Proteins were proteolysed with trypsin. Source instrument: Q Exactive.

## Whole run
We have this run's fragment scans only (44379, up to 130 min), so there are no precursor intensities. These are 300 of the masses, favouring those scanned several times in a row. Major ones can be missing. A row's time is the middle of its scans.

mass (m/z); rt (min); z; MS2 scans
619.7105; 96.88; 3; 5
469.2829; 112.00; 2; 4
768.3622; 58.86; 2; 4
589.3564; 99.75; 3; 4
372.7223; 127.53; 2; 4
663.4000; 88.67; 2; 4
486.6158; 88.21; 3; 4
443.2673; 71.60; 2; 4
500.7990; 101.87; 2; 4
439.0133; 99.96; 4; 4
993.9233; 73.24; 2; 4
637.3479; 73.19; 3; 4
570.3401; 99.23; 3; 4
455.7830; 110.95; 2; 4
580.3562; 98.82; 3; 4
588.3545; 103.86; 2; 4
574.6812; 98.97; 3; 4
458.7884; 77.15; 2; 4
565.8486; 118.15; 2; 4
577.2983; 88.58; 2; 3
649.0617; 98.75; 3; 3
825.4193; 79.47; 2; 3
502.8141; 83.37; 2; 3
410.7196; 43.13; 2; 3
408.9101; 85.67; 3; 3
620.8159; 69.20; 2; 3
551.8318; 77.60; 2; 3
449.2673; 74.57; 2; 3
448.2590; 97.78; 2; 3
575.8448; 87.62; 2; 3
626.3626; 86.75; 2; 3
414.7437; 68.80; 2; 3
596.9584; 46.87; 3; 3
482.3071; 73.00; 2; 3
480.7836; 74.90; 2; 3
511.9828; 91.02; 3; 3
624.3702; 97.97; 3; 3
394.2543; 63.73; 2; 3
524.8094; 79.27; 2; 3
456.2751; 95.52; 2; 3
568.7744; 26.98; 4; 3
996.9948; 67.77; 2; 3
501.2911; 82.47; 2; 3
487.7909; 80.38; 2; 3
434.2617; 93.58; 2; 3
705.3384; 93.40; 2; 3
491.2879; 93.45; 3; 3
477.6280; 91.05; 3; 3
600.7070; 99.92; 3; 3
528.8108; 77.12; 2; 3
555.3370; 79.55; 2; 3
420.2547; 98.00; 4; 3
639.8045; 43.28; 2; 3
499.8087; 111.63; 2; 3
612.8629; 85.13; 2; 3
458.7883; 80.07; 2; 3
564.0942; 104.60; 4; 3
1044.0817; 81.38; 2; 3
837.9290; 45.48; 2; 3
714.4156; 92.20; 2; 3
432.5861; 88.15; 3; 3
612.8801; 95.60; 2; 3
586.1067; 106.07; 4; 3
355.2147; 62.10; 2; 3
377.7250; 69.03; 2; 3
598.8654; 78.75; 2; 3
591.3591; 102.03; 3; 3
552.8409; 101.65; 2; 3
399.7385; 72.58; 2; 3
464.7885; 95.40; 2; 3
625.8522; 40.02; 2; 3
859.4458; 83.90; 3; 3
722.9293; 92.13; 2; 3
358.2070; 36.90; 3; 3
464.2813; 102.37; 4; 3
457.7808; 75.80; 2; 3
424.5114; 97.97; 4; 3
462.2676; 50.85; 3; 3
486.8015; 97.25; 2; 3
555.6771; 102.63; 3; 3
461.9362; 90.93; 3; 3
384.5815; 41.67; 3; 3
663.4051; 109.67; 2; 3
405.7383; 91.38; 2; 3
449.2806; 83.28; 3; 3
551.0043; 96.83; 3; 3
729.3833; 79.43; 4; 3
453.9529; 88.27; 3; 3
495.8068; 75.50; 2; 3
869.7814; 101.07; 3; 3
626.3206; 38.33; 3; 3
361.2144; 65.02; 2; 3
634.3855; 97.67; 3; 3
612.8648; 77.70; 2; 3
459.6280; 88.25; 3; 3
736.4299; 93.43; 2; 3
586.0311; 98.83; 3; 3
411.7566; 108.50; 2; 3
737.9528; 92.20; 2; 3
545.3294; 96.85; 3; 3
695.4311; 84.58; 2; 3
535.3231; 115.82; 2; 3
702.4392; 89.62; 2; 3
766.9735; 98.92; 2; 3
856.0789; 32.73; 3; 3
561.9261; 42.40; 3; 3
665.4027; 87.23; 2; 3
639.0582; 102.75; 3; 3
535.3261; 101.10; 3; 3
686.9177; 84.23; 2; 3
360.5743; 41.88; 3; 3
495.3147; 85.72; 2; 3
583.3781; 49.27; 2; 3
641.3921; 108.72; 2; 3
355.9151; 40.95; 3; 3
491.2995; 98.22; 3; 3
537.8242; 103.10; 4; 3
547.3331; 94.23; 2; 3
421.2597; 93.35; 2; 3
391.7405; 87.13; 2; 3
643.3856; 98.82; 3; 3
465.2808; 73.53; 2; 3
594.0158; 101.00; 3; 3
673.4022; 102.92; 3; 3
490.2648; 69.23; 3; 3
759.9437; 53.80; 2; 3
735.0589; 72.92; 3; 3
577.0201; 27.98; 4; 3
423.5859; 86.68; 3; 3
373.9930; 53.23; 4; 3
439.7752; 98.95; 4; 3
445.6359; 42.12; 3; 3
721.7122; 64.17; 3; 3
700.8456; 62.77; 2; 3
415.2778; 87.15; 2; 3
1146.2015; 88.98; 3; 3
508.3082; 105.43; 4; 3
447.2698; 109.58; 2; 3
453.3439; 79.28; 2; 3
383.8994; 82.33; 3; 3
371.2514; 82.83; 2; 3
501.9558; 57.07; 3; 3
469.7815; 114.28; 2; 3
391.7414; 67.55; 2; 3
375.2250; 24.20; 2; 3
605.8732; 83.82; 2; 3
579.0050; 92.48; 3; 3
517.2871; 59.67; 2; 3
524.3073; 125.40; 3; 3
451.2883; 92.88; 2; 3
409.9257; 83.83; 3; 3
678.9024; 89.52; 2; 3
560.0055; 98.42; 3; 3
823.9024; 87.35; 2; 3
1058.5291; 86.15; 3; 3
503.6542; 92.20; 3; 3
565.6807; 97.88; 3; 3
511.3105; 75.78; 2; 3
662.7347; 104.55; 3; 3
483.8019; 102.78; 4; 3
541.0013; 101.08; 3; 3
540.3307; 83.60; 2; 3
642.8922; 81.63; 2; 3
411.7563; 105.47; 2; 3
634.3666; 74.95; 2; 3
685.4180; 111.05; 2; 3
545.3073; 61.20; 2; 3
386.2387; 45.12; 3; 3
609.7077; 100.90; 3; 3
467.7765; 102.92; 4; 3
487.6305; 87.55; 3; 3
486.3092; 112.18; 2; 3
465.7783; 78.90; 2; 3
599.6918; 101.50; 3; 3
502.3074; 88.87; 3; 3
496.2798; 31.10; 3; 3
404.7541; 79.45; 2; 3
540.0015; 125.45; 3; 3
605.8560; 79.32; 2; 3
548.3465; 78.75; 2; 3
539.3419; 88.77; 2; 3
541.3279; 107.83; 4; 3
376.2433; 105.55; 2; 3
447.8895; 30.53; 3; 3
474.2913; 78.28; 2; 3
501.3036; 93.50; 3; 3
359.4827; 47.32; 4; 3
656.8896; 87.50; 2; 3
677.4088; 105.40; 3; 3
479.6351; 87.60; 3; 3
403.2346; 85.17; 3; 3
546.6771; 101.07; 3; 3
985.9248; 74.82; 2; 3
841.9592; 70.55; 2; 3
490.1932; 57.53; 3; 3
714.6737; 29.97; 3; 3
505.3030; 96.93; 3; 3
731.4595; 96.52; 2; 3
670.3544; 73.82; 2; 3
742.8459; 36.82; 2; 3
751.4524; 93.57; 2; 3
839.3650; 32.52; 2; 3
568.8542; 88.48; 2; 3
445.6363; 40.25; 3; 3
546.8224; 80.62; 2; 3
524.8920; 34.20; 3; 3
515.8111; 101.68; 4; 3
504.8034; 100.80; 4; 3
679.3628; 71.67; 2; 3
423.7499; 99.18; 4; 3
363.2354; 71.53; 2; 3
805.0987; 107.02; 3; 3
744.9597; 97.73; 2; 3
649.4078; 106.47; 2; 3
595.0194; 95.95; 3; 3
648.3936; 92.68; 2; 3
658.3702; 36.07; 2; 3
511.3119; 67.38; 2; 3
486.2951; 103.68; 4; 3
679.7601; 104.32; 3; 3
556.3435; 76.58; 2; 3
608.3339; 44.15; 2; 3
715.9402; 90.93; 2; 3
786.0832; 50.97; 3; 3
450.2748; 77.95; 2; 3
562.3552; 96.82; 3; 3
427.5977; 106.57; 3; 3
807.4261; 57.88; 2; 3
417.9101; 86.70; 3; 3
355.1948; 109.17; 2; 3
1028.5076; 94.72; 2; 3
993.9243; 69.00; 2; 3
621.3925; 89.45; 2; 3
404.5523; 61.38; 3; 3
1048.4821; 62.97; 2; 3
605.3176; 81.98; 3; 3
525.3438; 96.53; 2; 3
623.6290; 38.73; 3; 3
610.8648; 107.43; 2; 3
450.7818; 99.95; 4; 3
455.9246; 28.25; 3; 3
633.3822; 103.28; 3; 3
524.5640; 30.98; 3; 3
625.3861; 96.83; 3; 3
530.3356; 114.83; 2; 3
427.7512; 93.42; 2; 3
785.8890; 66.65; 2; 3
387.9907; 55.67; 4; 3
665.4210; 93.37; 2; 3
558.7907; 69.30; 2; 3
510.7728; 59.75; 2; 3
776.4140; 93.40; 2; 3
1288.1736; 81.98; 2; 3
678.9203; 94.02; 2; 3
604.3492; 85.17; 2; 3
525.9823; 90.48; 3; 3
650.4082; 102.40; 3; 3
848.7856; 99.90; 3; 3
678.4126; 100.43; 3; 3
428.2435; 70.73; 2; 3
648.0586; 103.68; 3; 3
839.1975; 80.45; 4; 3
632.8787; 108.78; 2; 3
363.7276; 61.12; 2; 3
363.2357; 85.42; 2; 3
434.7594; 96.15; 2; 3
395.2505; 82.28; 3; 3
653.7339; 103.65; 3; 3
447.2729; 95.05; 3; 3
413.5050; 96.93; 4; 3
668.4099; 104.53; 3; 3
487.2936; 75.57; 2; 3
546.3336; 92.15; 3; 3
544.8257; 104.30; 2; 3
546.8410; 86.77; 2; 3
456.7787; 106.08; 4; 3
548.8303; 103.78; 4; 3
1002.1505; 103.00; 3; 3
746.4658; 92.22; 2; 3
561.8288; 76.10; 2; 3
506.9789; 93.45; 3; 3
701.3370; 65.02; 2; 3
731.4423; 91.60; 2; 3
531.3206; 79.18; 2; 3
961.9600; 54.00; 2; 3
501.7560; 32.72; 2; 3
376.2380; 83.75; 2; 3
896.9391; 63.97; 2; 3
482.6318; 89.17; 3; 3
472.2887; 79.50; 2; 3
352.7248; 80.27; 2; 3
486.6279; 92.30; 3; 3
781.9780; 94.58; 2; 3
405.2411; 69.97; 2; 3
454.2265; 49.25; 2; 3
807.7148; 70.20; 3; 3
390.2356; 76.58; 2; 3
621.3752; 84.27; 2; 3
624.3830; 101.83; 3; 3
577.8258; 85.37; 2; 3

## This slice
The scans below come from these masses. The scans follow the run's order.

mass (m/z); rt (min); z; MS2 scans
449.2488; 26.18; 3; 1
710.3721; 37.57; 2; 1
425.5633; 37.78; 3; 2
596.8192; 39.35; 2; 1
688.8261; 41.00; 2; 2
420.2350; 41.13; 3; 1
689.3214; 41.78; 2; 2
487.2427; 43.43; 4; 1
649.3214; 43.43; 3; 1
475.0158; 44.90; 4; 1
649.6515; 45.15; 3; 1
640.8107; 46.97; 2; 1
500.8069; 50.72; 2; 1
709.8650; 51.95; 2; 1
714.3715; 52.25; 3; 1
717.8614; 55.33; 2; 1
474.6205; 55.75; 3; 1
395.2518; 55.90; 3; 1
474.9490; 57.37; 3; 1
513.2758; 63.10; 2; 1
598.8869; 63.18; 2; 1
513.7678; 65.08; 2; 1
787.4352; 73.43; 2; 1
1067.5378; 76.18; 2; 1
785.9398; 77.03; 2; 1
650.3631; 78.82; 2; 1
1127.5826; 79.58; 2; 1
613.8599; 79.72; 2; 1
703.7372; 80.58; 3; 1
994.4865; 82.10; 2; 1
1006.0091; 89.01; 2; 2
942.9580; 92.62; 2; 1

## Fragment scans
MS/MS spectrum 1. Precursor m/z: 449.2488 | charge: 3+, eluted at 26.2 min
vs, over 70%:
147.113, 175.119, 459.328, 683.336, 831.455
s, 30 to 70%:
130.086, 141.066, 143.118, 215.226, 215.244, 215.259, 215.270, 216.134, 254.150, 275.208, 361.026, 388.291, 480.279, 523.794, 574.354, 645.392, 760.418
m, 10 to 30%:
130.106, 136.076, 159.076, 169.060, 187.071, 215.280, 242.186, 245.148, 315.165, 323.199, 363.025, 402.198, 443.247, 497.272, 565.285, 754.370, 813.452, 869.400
Leading candidate: EGISKADADALKK 0.99
Peaks accounted for: {"147.113": "y1", "275.208": "y2", "388.291": "y3", "459.328": "y4", "574.354": "y5", "645.392": "y6", "323.199": "y6²⁺", "760.418": "y7", "831.455": "y8", "480.279": "y9²⁺", "523.794": "y10²⁺", "187.071": "b2", "130.086": "y1-NH3", "813.452": "y8-H2O", "169.060": "b2-H2O", "497.272": "b5-H2O", "683.336": "b7-H2O", "754.370": "b8-H2O", "869.400": "b9-H2O", "159.076": "a2", "443.247": "precursor-H2O³⁺", "216.134": "int SK", "242.186": "int LK", "315.165": "int KAD", "402.198": "int SKAD"}

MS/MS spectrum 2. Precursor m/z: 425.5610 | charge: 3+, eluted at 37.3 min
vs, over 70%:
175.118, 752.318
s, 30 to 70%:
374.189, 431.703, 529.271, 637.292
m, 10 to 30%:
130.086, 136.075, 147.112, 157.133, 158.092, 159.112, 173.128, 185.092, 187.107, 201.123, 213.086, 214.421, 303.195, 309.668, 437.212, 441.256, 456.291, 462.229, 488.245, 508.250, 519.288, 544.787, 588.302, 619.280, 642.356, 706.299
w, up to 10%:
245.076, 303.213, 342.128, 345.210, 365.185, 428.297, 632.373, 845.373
Leading candidate: VSLIDETGERR 0.99
Peaks accounted for: {"175.118": "y1", "309.668": "y5²⁺", "374.189": "y6²⁺", "431.703": "y7²⁺", "488.245": "y8²⁺", "544.787": "y9²⁺", "588.302": "y10²⁺", "187.107": "b2", "158.092": "y1-NH3", "365.185": "y6-H2O²⁺", "845.373": "y7-NH3", "159.112": "a2"}

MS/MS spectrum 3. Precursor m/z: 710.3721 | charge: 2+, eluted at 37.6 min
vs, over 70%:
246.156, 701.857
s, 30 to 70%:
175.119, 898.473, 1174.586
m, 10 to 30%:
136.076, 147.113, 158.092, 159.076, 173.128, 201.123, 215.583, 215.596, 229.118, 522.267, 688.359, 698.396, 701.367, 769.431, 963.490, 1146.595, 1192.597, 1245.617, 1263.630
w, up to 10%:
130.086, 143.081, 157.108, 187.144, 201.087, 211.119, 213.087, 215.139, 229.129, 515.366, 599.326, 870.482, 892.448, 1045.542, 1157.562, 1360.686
Leading candidate: RATQAAVAEFEAR 0.99
Peaks accounted for: {"175.119": "y1", "246.156": "y2", "522.267": "y4", "892.448": "y8", "963.490": "y9", "1192.597": "y11", "1263.630": "y12", "599.326": "b6", "698.396": "b7", "769.431": "b8", "898.473": "b9", "1045.542": "b10", "1174.586": "b11", "1245.617": "b12", "157.108": "y1-H2O", "158.092": "y1-NH3", "229.129": "y2-NH3", "211.119": "b2-NH3", "1157.562": "b11-NH3", "870.482": "a9", "1146.595": "a11", "701.367": "precursor-H2O²⁺", "701.857": "precursor-NH3²⁺", "143.081": "int AA", "201.087": "int AE"}

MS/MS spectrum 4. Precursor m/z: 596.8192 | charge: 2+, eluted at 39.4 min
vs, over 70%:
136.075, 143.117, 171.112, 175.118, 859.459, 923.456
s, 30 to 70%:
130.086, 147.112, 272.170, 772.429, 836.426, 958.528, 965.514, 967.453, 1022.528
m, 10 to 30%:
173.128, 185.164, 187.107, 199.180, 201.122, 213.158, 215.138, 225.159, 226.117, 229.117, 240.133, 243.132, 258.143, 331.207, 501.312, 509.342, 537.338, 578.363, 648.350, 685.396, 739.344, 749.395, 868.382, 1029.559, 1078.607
Leading candidate: VAVSSTM[+15.9949]GLGVR 0.99
Peaks accounted for: {"175.118": "y1", "331.207": "y3", "501.312": "y5", "648.350": "y6", "749.395": "y7", "836.426": "y8", "923.456": "y9", "1022.528": "y10", "171.112": "b2", "685.396": "y7-CH4SO", "772.429": "y8-CH4SO", "859.459": "y9-CH4SO", "958.528": "y10-CH4SO", "1029.559": "y11-CH4SO", "143.117": "a2", "240.133": "int AVS-H2O", "258.143": "int AVS"}

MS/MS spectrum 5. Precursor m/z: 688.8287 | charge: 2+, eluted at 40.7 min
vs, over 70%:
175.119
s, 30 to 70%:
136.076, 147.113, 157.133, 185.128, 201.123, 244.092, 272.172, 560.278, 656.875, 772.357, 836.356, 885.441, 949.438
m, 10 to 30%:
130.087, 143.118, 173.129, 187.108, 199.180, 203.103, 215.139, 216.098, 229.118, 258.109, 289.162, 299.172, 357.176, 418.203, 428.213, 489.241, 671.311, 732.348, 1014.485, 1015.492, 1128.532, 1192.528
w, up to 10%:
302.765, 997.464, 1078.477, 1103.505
Leading candidate: LANELM[+15.9949]EAAENR 0.99
Peaks accounted for: {"175.119": "y1", "289.162": "y2", "418.203": "y3", "489.241": "y4", "560.278": "y5", "836.356": "y7", "949.438": "y8", "1078.477": "y9", "1192.528": "y10", "185.128": "b2", "299.172": "b3", "428.213": "b4", "772.357": "y7-CH4SO", "885.441": "y8-CH4SO", "1014.485": "y9-CH4SO", "1128.532": "y10-CH4SO", "671.311": "b6-NH3", "157.133": "a2", "357.176": "int NEL", "1015.492": "y9-CH4SO 13C"}

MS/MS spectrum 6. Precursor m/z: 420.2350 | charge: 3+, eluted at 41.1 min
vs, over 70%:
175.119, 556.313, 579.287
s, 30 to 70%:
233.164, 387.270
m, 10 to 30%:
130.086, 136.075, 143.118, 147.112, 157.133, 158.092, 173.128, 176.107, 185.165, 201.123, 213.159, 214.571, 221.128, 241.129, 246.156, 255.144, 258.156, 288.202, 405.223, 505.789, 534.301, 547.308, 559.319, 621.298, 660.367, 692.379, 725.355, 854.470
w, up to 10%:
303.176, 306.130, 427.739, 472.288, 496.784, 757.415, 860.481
Leading candidate: FTRPPTGDVLR 0.99
Peaks accounted for: {"175.119": "y1", "288.202": "y2", "387.270": "y3", "559.319": "y5", "660.367": "y6", "757.415": "y7", "854.470": "y8", "427.739": "y8²⁺", "505.789": "y9²⁺", "556.313": "y10²⁺", "405.223": "b3", "158.092": "y1-NH3", "496.784": "y9-H2O²⁺", "547.308": "y10-H2O²⁺", "221.128": "a2", "185.165": "int VL-CO", "213.159": "int VL", "258.156": "int TR"}

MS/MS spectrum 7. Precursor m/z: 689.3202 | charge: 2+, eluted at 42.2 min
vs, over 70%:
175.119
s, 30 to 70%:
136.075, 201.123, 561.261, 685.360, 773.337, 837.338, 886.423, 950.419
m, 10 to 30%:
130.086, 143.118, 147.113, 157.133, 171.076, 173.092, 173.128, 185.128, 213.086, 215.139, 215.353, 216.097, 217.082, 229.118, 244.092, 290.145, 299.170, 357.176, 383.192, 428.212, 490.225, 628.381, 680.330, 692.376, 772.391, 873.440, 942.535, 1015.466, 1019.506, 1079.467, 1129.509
Against scan 5, the neutral mass is about 0.98 Da heavier. Shared peaks include that scan's b2, b3, b4 and y1. Shifted by that mass: scan 5's y2 to 290.145, y4 to 490.225, y5 to 561.261, y7 to 837.338, y8 to 950.419.
Leading candidate: LANELM[+15.9949]EAAEN[+0.9840]R 0.99
Peaks accounted for: {"175.119": "y1", "290.145": "y2", "490.225": "y4", "561.261": "y5", "837.338": "y7", "950.419": "y8", "1079.467": "y9", "185.128": "b2", "299.170": "b3", "428.212": "b4", "773.337": "y7-CH4SO", "886.423": "y8-CH4SO", "1015.466": "y9-CH4SO", "1129.509": "y10-CH4SO", "157.133": "a2", "357.176": "int NEL"}

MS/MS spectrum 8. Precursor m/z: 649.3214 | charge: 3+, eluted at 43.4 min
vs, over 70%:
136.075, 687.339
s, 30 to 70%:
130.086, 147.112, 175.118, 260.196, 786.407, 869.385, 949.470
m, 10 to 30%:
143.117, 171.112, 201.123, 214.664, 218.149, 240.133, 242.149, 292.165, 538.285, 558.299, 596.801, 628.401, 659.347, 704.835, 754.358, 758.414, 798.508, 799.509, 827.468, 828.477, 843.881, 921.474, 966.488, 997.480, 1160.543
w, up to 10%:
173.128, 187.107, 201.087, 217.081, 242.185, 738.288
Leading candidate: SRNSLEVYKDTDYDLK 0.99
Peaks accounted for: {"147.112": "y1", "260.196": "y2", "538.285": "y4", "754.358": "y6", "869.385": "y7", "997.480": "y8", "1160.543": "y9", "558.299": "b5", "687.339": "b6", "786.407": "b7", "949.470": "b8", "596.801": "b10²⁺", "704.835": "b12²⁺", "843.881": "b14²⁺", "130.086": "y1-NH3", "242.185": "y2-H2O", "659.347": "a6", "758.414": "a7", "921.474": "a8", "173.128": "int SL-CO", "201.123": "int SL", "217.081": "int DT", "292.165": "int YK", "136.075": "Imm-Y"}

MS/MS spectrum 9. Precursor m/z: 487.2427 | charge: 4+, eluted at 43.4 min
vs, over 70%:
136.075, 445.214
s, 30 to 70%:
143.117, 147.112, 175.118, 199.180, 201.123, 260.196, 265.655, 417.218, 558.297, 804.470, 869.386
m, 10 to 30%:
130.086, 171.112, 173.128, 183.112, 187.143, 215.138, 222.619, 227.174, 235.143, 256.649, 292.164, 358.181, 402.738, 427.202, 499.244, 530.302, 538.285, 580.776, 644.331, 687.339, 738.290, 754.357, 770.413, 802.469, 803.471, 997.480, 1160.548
The same neutral mass as scan 8, in a different charge state and at about the same time. Shared peaks include scan 8's b6, y1, y2, y4, y6, y7, y8 and y9.
Leading candidate: SRNSLEVYKDTDYDLK 0.99
Peaks accounted for: {"147.112": "y1", "260.196": "y2", "538.285": "y4", "754.357": "y6", "869.386": "y7", "997.480": "y8", "499.244": "y8²⁺", "1160.548": "y9", "580.776": "y9²⁺", "358.181": "b3", "445.214": "b4", "558.297": "b5", "687.339": "b6", "130.086": "y1-NH3", "427.202": "b4-H2O", "417.218": "a4", "530.302": "a5", "173.128": "int SL-CO", "183.112": "int SL-H2O", "201.123": "int SL", "292.164": "int YK", "136.075": "Imm-Y"}

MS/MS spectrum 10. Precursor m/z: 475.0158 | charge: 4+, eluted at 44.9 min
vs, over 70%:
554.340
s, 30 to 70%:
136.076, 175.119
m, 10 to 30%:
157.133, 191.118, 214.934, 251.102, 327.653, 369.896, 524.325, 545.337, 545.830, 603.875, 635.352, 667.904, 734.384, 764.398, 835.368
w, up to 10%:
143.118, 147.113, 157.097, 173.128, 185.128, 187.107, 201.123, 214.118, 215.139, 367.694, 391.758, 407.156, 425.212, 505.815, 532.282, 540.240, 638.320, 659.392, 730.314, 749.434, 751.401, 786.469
Leading candidate: VGGAN[+0.9840]YQVPVEVRPVRR 0.90
Peaks accounted for: {"175.119": "y1", "391.758": "y6²⁺", "505.815": "y8²⁺", "554.340": "y9²⁺", "369.896": "y9³⁺", "603.875": "y10²⁺", "667.904": "y11²⁺", "749.434": "y12²⁺", "157.097": "b2", "214.118": "b3", "734.384": "b14²⁺", "545.337": "y9-H2O²⁺", "545.830": "y9-NH3²⁺", "659.392": "y11-NH3²⁺", "407.156": "int N[+0.9840]YQ", "136.076": "Imm-Y"}

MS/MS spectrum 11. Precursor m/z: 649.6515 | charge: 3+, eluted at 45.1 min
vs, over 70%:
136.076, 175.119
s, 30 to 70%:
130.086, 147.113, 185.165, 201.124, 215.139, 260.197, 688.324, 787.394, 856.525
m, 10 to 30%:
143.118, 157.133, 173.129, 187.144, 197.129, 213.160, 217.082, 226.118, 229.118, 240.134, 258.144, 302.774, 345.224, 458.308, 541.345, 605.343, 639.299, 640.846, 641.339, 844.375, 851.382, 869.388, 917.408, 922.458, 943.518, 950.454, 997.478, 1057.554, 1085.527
Against scan 8, this peptide measures about 0.99 Da heavier. Shared peaks include scan 8's y1, y2, y7 and y8. Moved by the same mass, divided by the ion's charge: that scan's b6 to 688.324, b7 to 787.394, b8 to 950.454, b14²⁺ to 844.375.
Leading candidate: SRN[+0.9840]SLEVYKDTDYDLK 0.80
Peaks accounted for: {"147.113": "y1", "260.197": "y2", "869.388": "y7", "997.478": "y8", "688.324": "b6", "787.394": "b7", "950.454": "b8", "844.375": "b14²⁺", "130.086": "y1-NH3", "851.382": "y7-H2O", "639.299": "b11-NH3²⁺", "922.458": "a8", "173.129": "int SL-CO", "201.124": "int SL", "217.082": "int DT", "229.118": "int EV", "136.076": "Imm-Y"}

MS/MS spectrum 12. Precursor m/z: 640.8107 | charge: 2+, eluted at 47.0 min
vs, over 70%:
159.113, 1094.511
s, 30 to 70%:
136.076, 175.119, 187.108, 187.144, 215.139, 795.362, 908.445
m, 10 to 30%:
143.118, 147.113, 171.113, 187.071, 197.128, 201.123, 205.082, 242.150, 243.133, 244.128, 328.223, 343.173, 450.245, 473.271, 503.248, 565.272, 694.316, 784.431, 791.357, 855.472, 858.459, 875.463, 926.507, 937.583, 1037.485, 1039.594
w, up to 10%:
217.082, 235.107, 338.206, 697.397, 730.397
Leading candidate: SVGELTEN[+0.9840]QFR 0.95
Peaks accounted for: {"175.119": "y1", "450.245": "y3", "565.272": "y4", "694.316": "y5", "795.362": "y6", "908.445": "y7", "1037.485": "y8", "1094.511": "y9", "187.108": "b2", "244.128": "b3", "159.113": "a2", "187.071": "int GE", "187.144": "int LT-CO", "197.128": "int LT-H2O", "215.139": "int LT", "243.133": "int EL"}

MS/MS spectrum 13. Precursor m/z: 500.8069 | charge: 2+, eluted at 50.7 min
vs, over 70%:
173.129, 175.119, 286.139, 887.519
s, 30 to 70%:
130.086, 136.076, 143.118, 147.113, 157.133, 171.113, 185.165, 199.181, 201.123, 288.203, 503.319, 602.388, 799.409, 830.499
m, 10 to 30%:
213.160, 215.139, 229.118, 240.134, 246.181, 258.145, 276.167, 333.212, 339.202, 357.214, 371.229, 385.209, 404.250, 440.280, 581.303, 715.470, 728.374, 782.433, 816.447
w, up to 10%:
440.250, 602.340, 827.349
Leading candidate: IGDVIVASVK 0.99
Peaks accounted for: {"147.113": "y1", "246.181": "y2", "333.212": "y3", "404.250": "y4", "503.319": "y5", "715.470": "y7", "830.499": "y8", "887.519": "y9", "171.113": "b2", "286.139": "b3", "385.209": "b4", "130.086": "y1-NH3", "143.118": "a2", "258.145": "a3", "357.214": "a4", "371.229": "int IVAS"}

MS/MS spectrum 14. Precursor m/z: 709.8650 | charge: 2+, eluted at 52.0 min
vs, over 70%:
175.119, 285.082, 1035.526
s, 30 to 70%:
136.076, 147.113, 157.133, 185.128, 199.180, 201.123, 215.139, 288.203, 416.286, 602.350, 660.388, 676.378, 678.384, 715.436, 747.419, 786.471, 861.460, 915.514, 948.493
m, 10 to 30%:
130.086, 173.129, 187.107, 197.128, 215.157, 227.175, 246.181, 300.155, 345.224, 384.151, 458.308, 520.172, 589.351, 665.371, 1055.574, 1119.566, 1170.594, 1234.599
Leading candidate: IADGM[+15.9949]EAIADAVVK 0.99
Peaks accounted for: {"147.113": "y1", "246.181": "y2", "416.286": "y4", "602.350": "y6", "715.436": "y7", "786.471": "y8", "915.514": "y9", "1119.566": "y11", "1234.599": "y12", "185.128": "b2", "300.155": "b3", "130.086": "y1-NH3", "1055.574": "y11-CH4SO", "1170.594": "y12-CH4SO", "157.133": "a2"}

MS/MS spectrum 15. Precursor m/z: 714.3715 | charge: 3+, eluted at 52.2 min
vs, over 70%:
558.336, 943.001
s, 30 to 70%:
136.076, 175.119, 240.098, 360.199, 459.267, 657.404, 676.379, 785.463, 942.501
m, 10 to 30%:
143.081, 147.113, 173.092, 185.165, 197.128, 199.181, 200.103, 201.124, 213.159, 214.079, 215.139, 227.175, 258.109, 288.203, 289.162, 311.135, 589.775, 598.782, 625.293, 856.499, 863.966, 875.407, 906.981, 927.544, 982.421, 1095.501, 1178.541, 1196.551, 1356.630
Leading candidate: EQASSDRPELTAAQVVVAGGR 0.99
Peaks accounted for: {"175.119": "y1", "289.162": "y3", "360.199": "y4", "459.267": "y5", "558.336": "y6", "657.404": "y7", "785.463": "y8", "856.499": "y9", "927.544": "y10", "906.981": "y18²⁺", "942.501": "y19²⁺", "258.109": "b2", "1356.630": "b13", "240.098": "b2-H2O", "311.135": "b3-H2O", "982.421": "b9-H2O", "1095.501": "b10-H2O", "1196.551": "b11-H2O", "598.782": "b11-H2O²⁺", "143.081": "int AA", "173.092": "int TA", "197.128": "int LT-H2O", "200.103": "int QA", "215.139": "int LT", "943.001": "y19²⁺ 13C"}

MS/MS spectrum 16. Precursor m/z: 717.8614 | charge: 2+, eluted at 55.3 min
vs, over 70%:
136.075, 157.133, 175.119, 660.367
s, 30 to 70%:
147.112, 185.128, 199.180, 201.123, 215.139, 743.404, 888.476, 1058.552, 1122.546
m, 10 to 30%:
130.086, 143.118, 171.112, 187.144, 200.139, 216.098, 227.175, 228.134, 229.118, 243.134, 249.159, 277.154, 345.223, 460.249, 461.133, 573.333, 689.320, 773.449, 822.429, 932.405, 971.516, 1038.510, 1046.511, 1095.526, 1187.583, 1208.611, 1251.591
Leading candidate: no confident match

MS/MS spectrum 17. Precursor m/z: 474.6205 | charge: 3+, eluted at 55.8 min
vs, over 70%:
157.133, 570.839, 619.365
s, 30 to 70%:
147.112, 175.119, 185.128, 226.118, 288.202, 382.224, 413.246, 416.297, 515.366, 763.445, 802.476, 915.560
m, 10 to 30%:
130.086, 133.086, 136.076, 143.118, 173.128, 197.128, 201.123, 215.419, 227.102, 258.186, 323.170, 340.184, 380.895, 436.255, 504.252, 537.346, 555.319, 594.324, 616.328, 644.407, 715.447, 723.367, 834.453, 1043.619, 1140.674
Leading candidate: LAPPQISAEVLRK 0.99
Peaks accounted for: {"147.112": "y1", "416.297": "y3", "515.366": "y4", "258.186": "y4²⁺", "644.407": "y5", "715.447": "y6", "802.476": "y7", "915.560": "y8", "1043.619": "y9", "1140.674": "y10", "570.839": "y10²⁺", "380.895": "y10³⁺", "619.365": "y11²⁺", "413.246": "y11³⁺", "185.128": "b2", "130.086": "y1-NH3", "157.133": "a2", "173.128": "int IS-CO", "201.123": "int IS", "226.118": "int PQ", "323.170": "int PPQ", "436.255": "int PPQI", "594.324": "int PPQISA"}

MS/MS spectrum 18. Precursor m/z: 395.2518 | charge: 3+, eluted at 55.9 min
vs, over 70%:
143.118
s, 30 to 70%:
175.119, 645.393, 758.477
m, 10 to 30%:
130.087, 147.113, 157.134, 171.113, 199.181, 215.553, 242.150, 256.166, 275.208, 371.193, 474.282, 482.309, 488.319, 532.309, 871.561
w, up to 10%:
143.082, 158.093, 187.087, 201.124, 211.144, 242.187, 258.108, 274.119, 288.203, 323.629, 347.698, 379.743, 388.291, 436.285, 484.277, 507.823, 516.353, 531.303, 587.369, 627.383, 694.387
Leading candidate: AVAALIEQLKK 0.99
Peaks accounted for: {"147.113": "y1", "275.208": "y2", "388.291": "y3", "516.353": "y4", "645.393": "y5", "758.477": "y6", "379.743": "y6²⁺", "871.561": "y7", "436.285": "y7²⁺", "171.113": "b2", "242.150": "b3", "130.087": "y1-NH3", "627.383": "y5-H2O", "143.118": "a2", "143.082": "int AA", "242.187": "int LK", "256.166": "int AAL", "258.108": "int EQ", "371.193": "int IEQ", "484.277": "int LIEQ"}

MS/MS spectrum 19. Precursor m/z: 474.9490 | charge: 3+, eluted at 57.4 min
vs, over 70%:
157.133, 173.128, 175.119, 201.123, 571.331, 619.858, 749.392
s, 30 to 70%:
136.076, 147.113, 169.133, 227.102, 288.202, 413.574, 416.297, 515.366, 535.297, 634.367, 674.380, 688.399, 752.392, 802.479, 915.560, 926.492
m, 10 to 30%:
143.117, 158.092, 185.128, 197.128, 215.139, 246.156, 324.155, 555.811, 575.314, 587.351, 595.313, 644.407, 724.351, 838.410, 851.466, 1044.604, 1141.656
Relative to scan 17, the neutral mass is about 0.99 Da heavier. The peaks in common include scan 17's b2, y1, y3, y4, y5, y7 and y8. Moved by the same mass, divided by the ion's charge: scan 17's y9 to 1044.604, y10 to 1141.656, y10²⁺ to 571.331, y11²⁺ to 619.858, y11³⁺ to 413.574.
Leading candidate: LAPPQ[+0.9840]ISAEVLRK 0.99
Peaks accounted for: {"147.113": "y1", "416.297": "y3", "515.366": "y4", "644.407": "y5", "802.479": "y7", "915.560": "y8", "1044.604": "y9", "1141.656": "y10", "571.331": "y10²⁺", "619.858": "y11²⁺", "413.574": "y11³⁺", "185.128": "b2", "157.133": "a2", "324.155": "int PPQ[+0.9840]"}

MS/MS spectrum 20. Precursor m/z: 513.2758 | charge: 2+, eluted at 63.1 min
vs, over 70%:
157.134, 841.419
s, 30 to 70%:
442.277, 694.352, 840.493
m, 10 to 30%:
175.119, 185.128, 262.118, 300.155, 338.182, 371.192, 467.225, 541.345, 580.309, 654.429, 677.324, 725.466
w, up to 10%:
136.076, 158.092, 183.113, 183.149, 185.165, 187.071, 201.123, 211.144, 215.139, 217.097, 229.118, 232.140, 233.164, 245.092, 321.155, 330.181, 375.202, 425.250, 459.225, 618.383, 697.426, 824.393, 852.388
Leading candidate: AIFNLEYR 0.99
Peaks accounted for: {"175.119": "y1", "338.182": "y2", "467.225": "y3", "580.309": "y4", "694.352": "y5", "841.419": "y6", "185.128": "b2", "158.092": "y1-NH3", "321.155": "y2-NH3", "677.324": "y5-NH3", "824.393": "y6-NH3", "157.134": "a2", "262.118": "int FN", "375.202": "int IFN", "136.076": "Imm-Y"}
Apparently also in the isolation window: AIDALVPIGR, 2+, precursor 512.81. Ions: y2 232.140, b3 300.155, b4 371.192, y4 442.277, y5 541.345, y6 654.429, y7 725.466, y8 840.493

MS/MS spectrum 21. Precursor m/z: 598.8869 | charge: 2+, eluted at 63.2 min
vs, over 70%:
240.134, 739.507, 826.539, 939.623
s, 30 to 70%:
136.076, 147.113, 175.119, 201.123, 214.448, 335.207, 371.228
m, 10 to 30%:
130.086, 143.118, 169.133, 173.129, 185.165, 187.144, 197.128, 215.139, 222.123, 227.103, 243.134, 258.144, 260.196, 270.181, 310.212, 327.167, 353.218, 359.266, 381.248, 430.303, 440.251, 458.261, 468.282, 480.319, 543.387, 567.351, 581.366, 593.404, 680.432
Leading candidate: EKLSPVIAVLK 0.99
Peaks accounted for: {"147.113": "y1", "260.196": "y2", "359.266": "y3", "430.303": "y4", "543.387": "y5", "739.507": "y7", "826.539": "y8", "939.623": "y9", "258.144": "b2", "371.228": "b3", "458.261": "b4", "130.086": "y1-NH3", "240.134": "b2-H2O", "353.218": "b3-H2O", "440.251": "b4-H2O", "169.133": "int PV-CO", "173.129": "int LS-CO", "197.128": "int PV", "201.123": "int LS", "310.212": "int PVI", "381.248": "int PVIA", "480.319": "int PVIAV", "593.404": "int PVIAVL"}

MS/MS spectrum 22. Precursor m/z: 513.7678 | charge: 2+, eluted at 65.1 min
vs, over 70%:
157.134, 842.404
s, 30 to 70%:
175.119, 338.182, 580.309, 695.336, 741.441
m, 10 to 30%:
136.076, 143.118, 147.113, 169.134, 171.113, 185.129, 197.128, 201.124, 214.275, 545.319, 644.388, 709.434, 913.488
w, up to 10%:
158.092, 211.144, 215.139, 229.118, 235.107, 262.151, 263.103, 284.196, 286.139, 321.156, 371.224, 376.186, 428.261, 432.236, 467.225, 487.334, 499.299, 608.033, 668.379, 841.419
Relative to scan 20, the neutral mass is about 0.98 Da heavier. Shared peaks include that scan's b2, y1, y2, y3 and y4. Moved by the same mass: scan 20's y5 to 695.336, y6 to 842.404.
Leading candidate: AIFN[+0.9840]LEYR 0.99
Peaks accounted for: {"175.119": "y1", "338.182": "y2", "467.225": "y3", "580.309": "y4", "695.336": "y5", "842.404": "y6", "185.129": "b2", "158.092": "y1-NH3", "321.156": "y2-NH3", "157.134": "a2", "201.124": "int N[+0.9840]L-CO", "229.118": "int N[+0.9840]L", "235.107": "int FN[+0.9840]-CO", "263.103": "int FN[+0.9840]", "376.186": "int IFN[+0.9840]", "136.076": "Imm-Y"}

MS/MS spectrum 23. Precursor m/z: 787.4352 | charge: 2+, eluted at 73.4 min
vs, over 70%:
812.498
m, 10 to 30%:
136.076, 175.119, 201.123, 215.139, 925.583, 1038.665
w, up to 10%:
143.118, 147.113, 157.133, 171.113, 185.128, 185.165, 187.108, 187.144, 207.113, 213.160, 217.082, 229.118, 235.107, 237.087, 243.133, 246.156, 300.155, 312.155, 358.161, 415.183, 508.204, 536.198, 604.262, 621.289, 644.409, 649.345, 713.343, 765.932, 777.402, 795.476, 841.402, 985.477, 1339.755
Leading candidate: AYGN[+0.9840]ELIPAGSIIVR 0.85
Peaks accounted for: {"175.119": "y1", "644.409": "y6", "812.498": "y8", "925.583": "y9", "1038.665": "y10", "1339.755": "y13", "235.107": "b2", "536.198": "b5", "795.476": "y8-NH3", "841.402": "b8-H2O", "207.113": "a2", "508.204": "a5", "185.165": "int IV-CO", "201.123": "int SI", "213.160": "int IV", "215.139": "int EL-CO", "243.133": "int EL", "358.161": "int N[+0.9840]EL", "415.183": "int GN[+0.9840]EL", "136.076": "Imm-Y"}

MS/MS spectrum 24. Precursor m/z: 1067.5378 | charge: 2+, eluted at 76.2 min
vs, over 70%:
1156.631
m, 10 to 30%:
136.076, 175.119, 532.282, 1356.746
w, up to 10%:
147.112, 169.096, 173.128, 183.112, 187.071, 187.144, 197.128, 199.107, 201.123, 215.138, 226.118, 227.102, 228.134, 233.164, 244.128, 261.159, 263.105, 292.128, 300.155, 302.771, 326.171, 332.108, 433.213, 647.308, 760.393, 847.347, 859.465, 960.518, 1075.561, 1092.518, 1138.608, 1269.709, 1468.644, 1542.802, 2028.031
Leading candidate: IFTDDGESIPVTVIDVSGNR 0.99
Peaks accounted for: {"175.119": "y1", "433.213": "y4", "532.282": "y5", "647.308": "y6", "760.393": "y7", "859.465": "y8", "960.518": "y9", "1156.631": "y11", "1269.709": "y12", "1356.746": "y13", "1542.802": "y15", "261.159": "b2", "1138.608": "y11-H2O", "847.347": "b8-H2O", "233.164": "a2", "173.128": "int SI-CO", "183.112": "int SI-H2O", "187.071": "int GE", "197.128": "int PV", "201.123": "int SI", "226.118": "int VSG-H2O", "244.128": "int VSG", "332.108": "int TDD"}

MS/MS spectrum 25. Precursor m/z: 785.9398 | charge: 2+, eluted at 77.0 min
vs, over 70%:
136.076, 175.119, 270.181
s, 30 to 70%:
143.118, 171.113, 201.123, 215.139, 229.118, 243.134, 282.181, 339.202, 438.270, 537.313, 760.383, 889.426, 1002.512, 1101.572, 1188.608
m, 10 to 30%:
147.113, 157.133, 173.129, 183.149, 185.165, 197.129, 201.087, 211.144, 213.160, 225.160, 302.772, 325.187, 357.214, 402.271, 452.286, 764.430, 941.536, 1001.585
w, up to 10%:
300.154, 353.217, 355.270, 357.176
Leading candidate: IGVISVIEGGDEALAK 0.99
Peaks accounted for: {"147.113": "y1", "402.271": "y4", "760.383": "y8", "889.426": "y9", "1002.512": "y10", "1101.572": "y11", "1188.608": "y12", "171.113": "b2", "270.181": "b3", "201.123": "y2-NH3", "452.286": "b5-H2O", "143.118": "a2", "300.154": "int IEG", "357.176": "int IEGG", "357.214": "int GVIS"}

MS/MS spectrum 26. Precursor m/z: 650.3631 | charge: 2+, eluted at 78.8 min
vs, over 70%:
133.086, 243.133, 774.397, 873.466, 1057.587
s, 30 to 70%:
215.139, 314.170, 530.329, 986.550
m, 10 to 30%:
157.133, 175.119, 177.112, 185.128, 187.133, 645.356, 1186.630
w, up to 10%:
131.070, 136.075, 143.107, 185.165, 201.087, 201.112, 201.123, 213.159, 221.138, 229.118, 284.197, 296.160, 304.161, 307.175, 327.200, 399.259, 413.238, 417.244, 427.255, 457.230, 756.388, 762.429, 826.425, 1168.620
Leading candidate: LEALVEDLIER 0.99
Peaks accounted for: {"175.119": "y1", "304.161": "y2", "417.244": "y3", "530.329": "y4", "645.356": "y5", "774.397": "y6", "873.466": "y7", "986.550": "y8", "1057.587": "y9", "1186.630": "y10", "243.133": "b2", "314.170": "b3", "427.255": "b4", "756.388": "y6-H2O", "1168.620": "y10-H2O", "296.160": "b3-H2O", "215.139": "a2", "399.259": "a4", "157.133": "int AL-CO", "185.128": "int AL", "185.165": "int LV-CO", "201.087": "int EA", "201.123": "int VE-CO", "213.159": "int LV", "229.118": "int VE", "284.197": "int ALV", "413.238": "int EALV", "457.230": "int LVED"}

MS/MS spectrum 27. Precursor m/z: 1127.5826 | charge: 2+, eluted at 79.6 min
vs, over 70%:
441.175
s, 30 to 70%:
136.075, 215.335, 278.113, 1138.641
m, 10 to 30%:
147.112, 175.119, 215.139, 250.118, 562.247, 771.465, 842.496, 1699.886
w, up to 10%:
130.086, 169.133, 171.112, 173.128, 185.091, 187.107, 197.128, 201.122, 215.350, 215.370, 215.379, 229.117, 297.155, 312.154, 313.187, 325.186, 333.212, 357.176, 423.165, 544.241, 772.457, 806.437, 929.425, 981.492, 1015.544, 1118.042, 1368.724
Leading candidate: NYYIPSFTEPAQAPELVVSK isolated at M+1 0.90
Peaks accounted for: {"147.112": "y1", "333.212": "y3", "771.465": "y7", "842.496": "y8", "1138.641": "y11", "1368.724": "y13", "1699.886": "y16", "278.113": "b2", "441.175": "b3", "130.086": "y1-NH3", "423.165": "b3-H2O", "250.118": "a2", "185.091": "int PS", "187.107": "int VS", "297.155": "int PAQ", "562.247": "int PSFTE", "136.075": "Imm-Y"}

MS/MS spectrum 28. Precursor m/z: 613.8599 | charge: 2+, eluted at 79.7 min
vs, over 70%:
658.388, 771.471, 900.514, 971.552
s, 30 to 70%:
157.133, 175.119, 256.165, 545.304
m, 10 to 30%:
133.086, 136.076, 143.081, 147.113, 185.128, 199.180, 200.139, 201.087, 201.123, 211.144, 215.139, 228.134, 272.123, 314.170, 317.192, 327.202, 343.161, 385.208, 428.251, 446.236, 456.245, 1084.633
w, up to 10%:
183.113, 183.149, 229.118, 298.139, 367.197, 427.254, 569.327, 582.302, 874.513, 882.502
Leading candidate: AALAEILVEAAR 0.99
Peaks accounted for: {"175.119": "y1", "317.192": "y3", "446.236": "y4", "545.304": "y5", "658.388": "y6", "771.471": "y7", "900.514": "y8", "971.552": "y9", "1084.633": "y10", "143.081": "b2", "256.165": "b3", "327.202": "b4", "456.245": "b5", "569.327": "b6", "882.502": "y8-H2O", "428.251": "a5", "157.133": "int AL-CO", "185.128": "int AL", "201.087": "int AE", "201.123": "int VE-CO", "229.118": "int VE", "272.123": "int EAA", "314.170": "int LAE", "385.208": "int ALAE", "427.254": "int LAEI"}

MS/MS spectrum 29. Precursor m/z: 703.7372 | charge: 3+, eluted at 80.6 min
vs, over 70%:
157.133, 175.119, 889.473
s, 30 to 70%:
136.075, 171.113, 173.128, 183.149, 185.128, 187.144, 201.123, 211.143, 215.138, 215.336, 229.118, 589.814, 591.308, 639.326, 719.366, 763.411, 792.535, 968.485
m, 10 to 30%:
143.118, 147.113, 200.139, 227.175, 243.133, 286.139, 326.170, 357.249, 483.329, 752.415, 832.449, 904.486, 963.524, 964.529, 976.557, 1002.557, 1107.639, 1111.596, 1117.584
Leading candidate: ALGKLPLVAEDLGLQTDSLR 0.99
Peaks accounted for: {"175.119": "y1", "591.308": "y5", "719.366": "y6", "832.449": "y7", "889.473": "y8", "1002.557": "y9", "1117.584": "y10", "185.128": "b2", "483.329": "b5", "792.535": "b8", "1107.639": "b11", "157.133": "a2", "286.139": "int DLG"}

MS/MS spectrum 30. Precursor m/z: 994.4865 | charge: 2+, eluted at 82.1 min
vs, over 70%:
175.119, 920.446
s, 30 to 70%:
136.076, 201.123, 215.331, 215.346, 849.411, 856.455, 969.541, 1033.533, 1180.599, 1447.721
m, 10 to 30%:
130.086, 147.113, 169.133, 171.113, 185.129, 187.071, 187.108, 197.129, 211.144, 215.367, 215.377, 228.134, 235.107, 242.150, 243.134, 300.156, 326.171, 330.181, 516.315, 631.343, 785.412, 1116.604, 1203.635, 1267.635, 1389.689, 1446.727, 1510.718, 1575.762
Leading candidate: FSLEGGESFIAAM[+15.9949]DELVR isolated at M+1 0.99
Peaks accounted for: {"175.119": "y1", "516.315": "y4", "631.343": "y5", "849.411": "y7", "920.446": "y8", "1033.533": "y9", "1180.599": "y10", "1267.635": "y11", "1510.718": "y14", "235.107": "b2", "785.412": "y7-CH4SO", "856.455": "y8-CH4SO", "969.541": "y9-CH4SO", "1116.604": "y10-CH4SO", "1203.635": "y11-CH4SO", "1446.727": "y14-CH4SO", "1575.762": "y15-CH4SO", "330.181": "b3-H2O", "300.156": "int LEG", "1447.721": "y14-CH4SO 13C"}

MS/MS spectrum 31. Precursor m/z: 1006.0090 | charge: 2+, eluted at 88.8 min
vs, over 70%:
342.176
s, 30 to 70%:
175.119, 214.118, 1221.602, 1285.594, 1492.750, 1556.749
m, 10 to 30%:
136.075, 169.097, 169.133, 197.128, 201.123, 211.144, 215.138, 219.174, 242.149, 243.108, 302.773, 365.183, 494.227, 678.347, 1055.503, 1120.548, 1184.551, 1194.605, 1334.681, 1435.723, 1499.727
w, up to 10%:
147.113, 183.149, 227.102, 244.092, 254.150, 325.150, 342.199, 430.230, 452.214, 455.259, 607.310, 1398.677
Leading candidate: unassigned

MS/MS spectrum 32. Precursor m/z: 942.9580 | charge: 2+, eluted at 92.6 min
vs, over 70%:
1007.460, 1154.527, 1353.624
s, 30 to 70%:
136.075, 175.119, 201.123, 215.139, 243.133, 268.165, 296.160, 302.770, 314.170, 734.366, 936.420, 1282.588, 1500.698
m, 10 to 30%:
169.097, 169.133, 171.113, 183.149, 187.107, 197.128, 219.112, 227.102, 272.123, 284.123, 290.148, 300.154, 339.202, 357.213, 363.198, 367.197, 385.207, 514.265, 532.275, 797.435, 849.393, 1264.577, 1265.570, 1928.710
Leading candidate: ELAAFAQFASDLEESTR 0.99
Peaks accounted for: {"175.119": "y1", "363.198": "y3", "734.366": "y6", "849.393": "y7", "936.420": "y8", "1007.460": "y9", "1154.527": "y10", "1282.588": "y11", "1353.624": "y12", "1500.698": "y13", "243.133": "b2", "314.170": "b3", "385.207": "b4", "532.275": "b5", "1264.577": "y11-H2O", "1265.570": "y11-NH3", "296.160": "b3-H2O", "367.197": "b4-H2O", "514.265": "b5-H2O", "215.139": "a2", "357.213": "a4", "219.112": "int AF", "290.148": "int AAF"}

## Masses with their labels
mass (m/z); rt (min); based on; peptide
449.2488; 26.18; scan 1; EGISKADADALKK
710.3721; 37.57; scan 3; RATQAAVAEFEAR
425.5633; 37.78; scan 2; VSLIDETGERR
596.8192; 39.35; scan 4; VAVSSTM[+15.9949]GLGVR
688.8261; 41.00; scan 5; LANELM[+15.9949]EAAENR
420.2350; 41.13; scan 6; FTRPPTGDVLR
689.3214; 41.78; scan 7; LANELM[+15.9949]EAAEN[+0.9840]R
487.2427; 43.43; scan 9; SRNSLEVYKDTDYDLK
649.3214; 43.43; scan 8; SRNSLEVYKDTDYDLK
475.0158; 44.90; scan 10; VGGAN[+0.9840]YQVPVEVRPVRR
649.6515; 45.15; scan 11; SRN[+0.9840]SLEVYKDTDYDLK (uncertain)
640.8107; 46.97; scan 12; SVGELTEN[+0.9840]QFR
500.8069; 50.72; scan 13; IGDVIVASVK
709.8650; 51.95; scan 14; IADGM[+15.9949]EAIADAVVK
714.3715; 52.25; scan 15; EQASSDRPELTAAQVVVAGGR
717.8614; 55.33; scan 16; no label
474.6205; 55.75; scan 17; LAPPQISAEVLRK
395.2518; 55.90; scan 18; AVAALIEQLKK
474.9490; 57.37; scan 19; LAPPQ[+0.9840]ISAEVLRK
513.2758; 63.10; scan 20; AIFNLEYR
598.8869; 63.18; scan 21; EKLSPVIAVLK
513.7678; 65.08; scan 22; AIFN[+0.9840]LEYR
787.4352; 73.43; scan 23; AYGN[+0.9840]ELIPAGSIIVR
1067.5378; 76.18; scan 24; IFTDDGESIPVTVIDVSGNR
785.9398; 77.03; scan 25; IGVISVIEGGDEALAK
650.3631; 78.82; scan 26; LEALVEDLIER
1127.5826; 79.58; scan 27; NYYIPSFTEPAQAPELVVSK isolated at M+1
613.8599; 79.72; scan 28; AALAEILVEAAR
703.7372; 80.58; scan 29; ALGKLPLVAEDLGLQTDSLR
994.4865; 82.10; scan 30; FSLEGGESFIAAM[+15.9949]DELVR isolated at M+1
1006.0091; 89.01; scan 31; no label
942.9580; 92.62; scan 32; ELAAFAQFASDLEESTR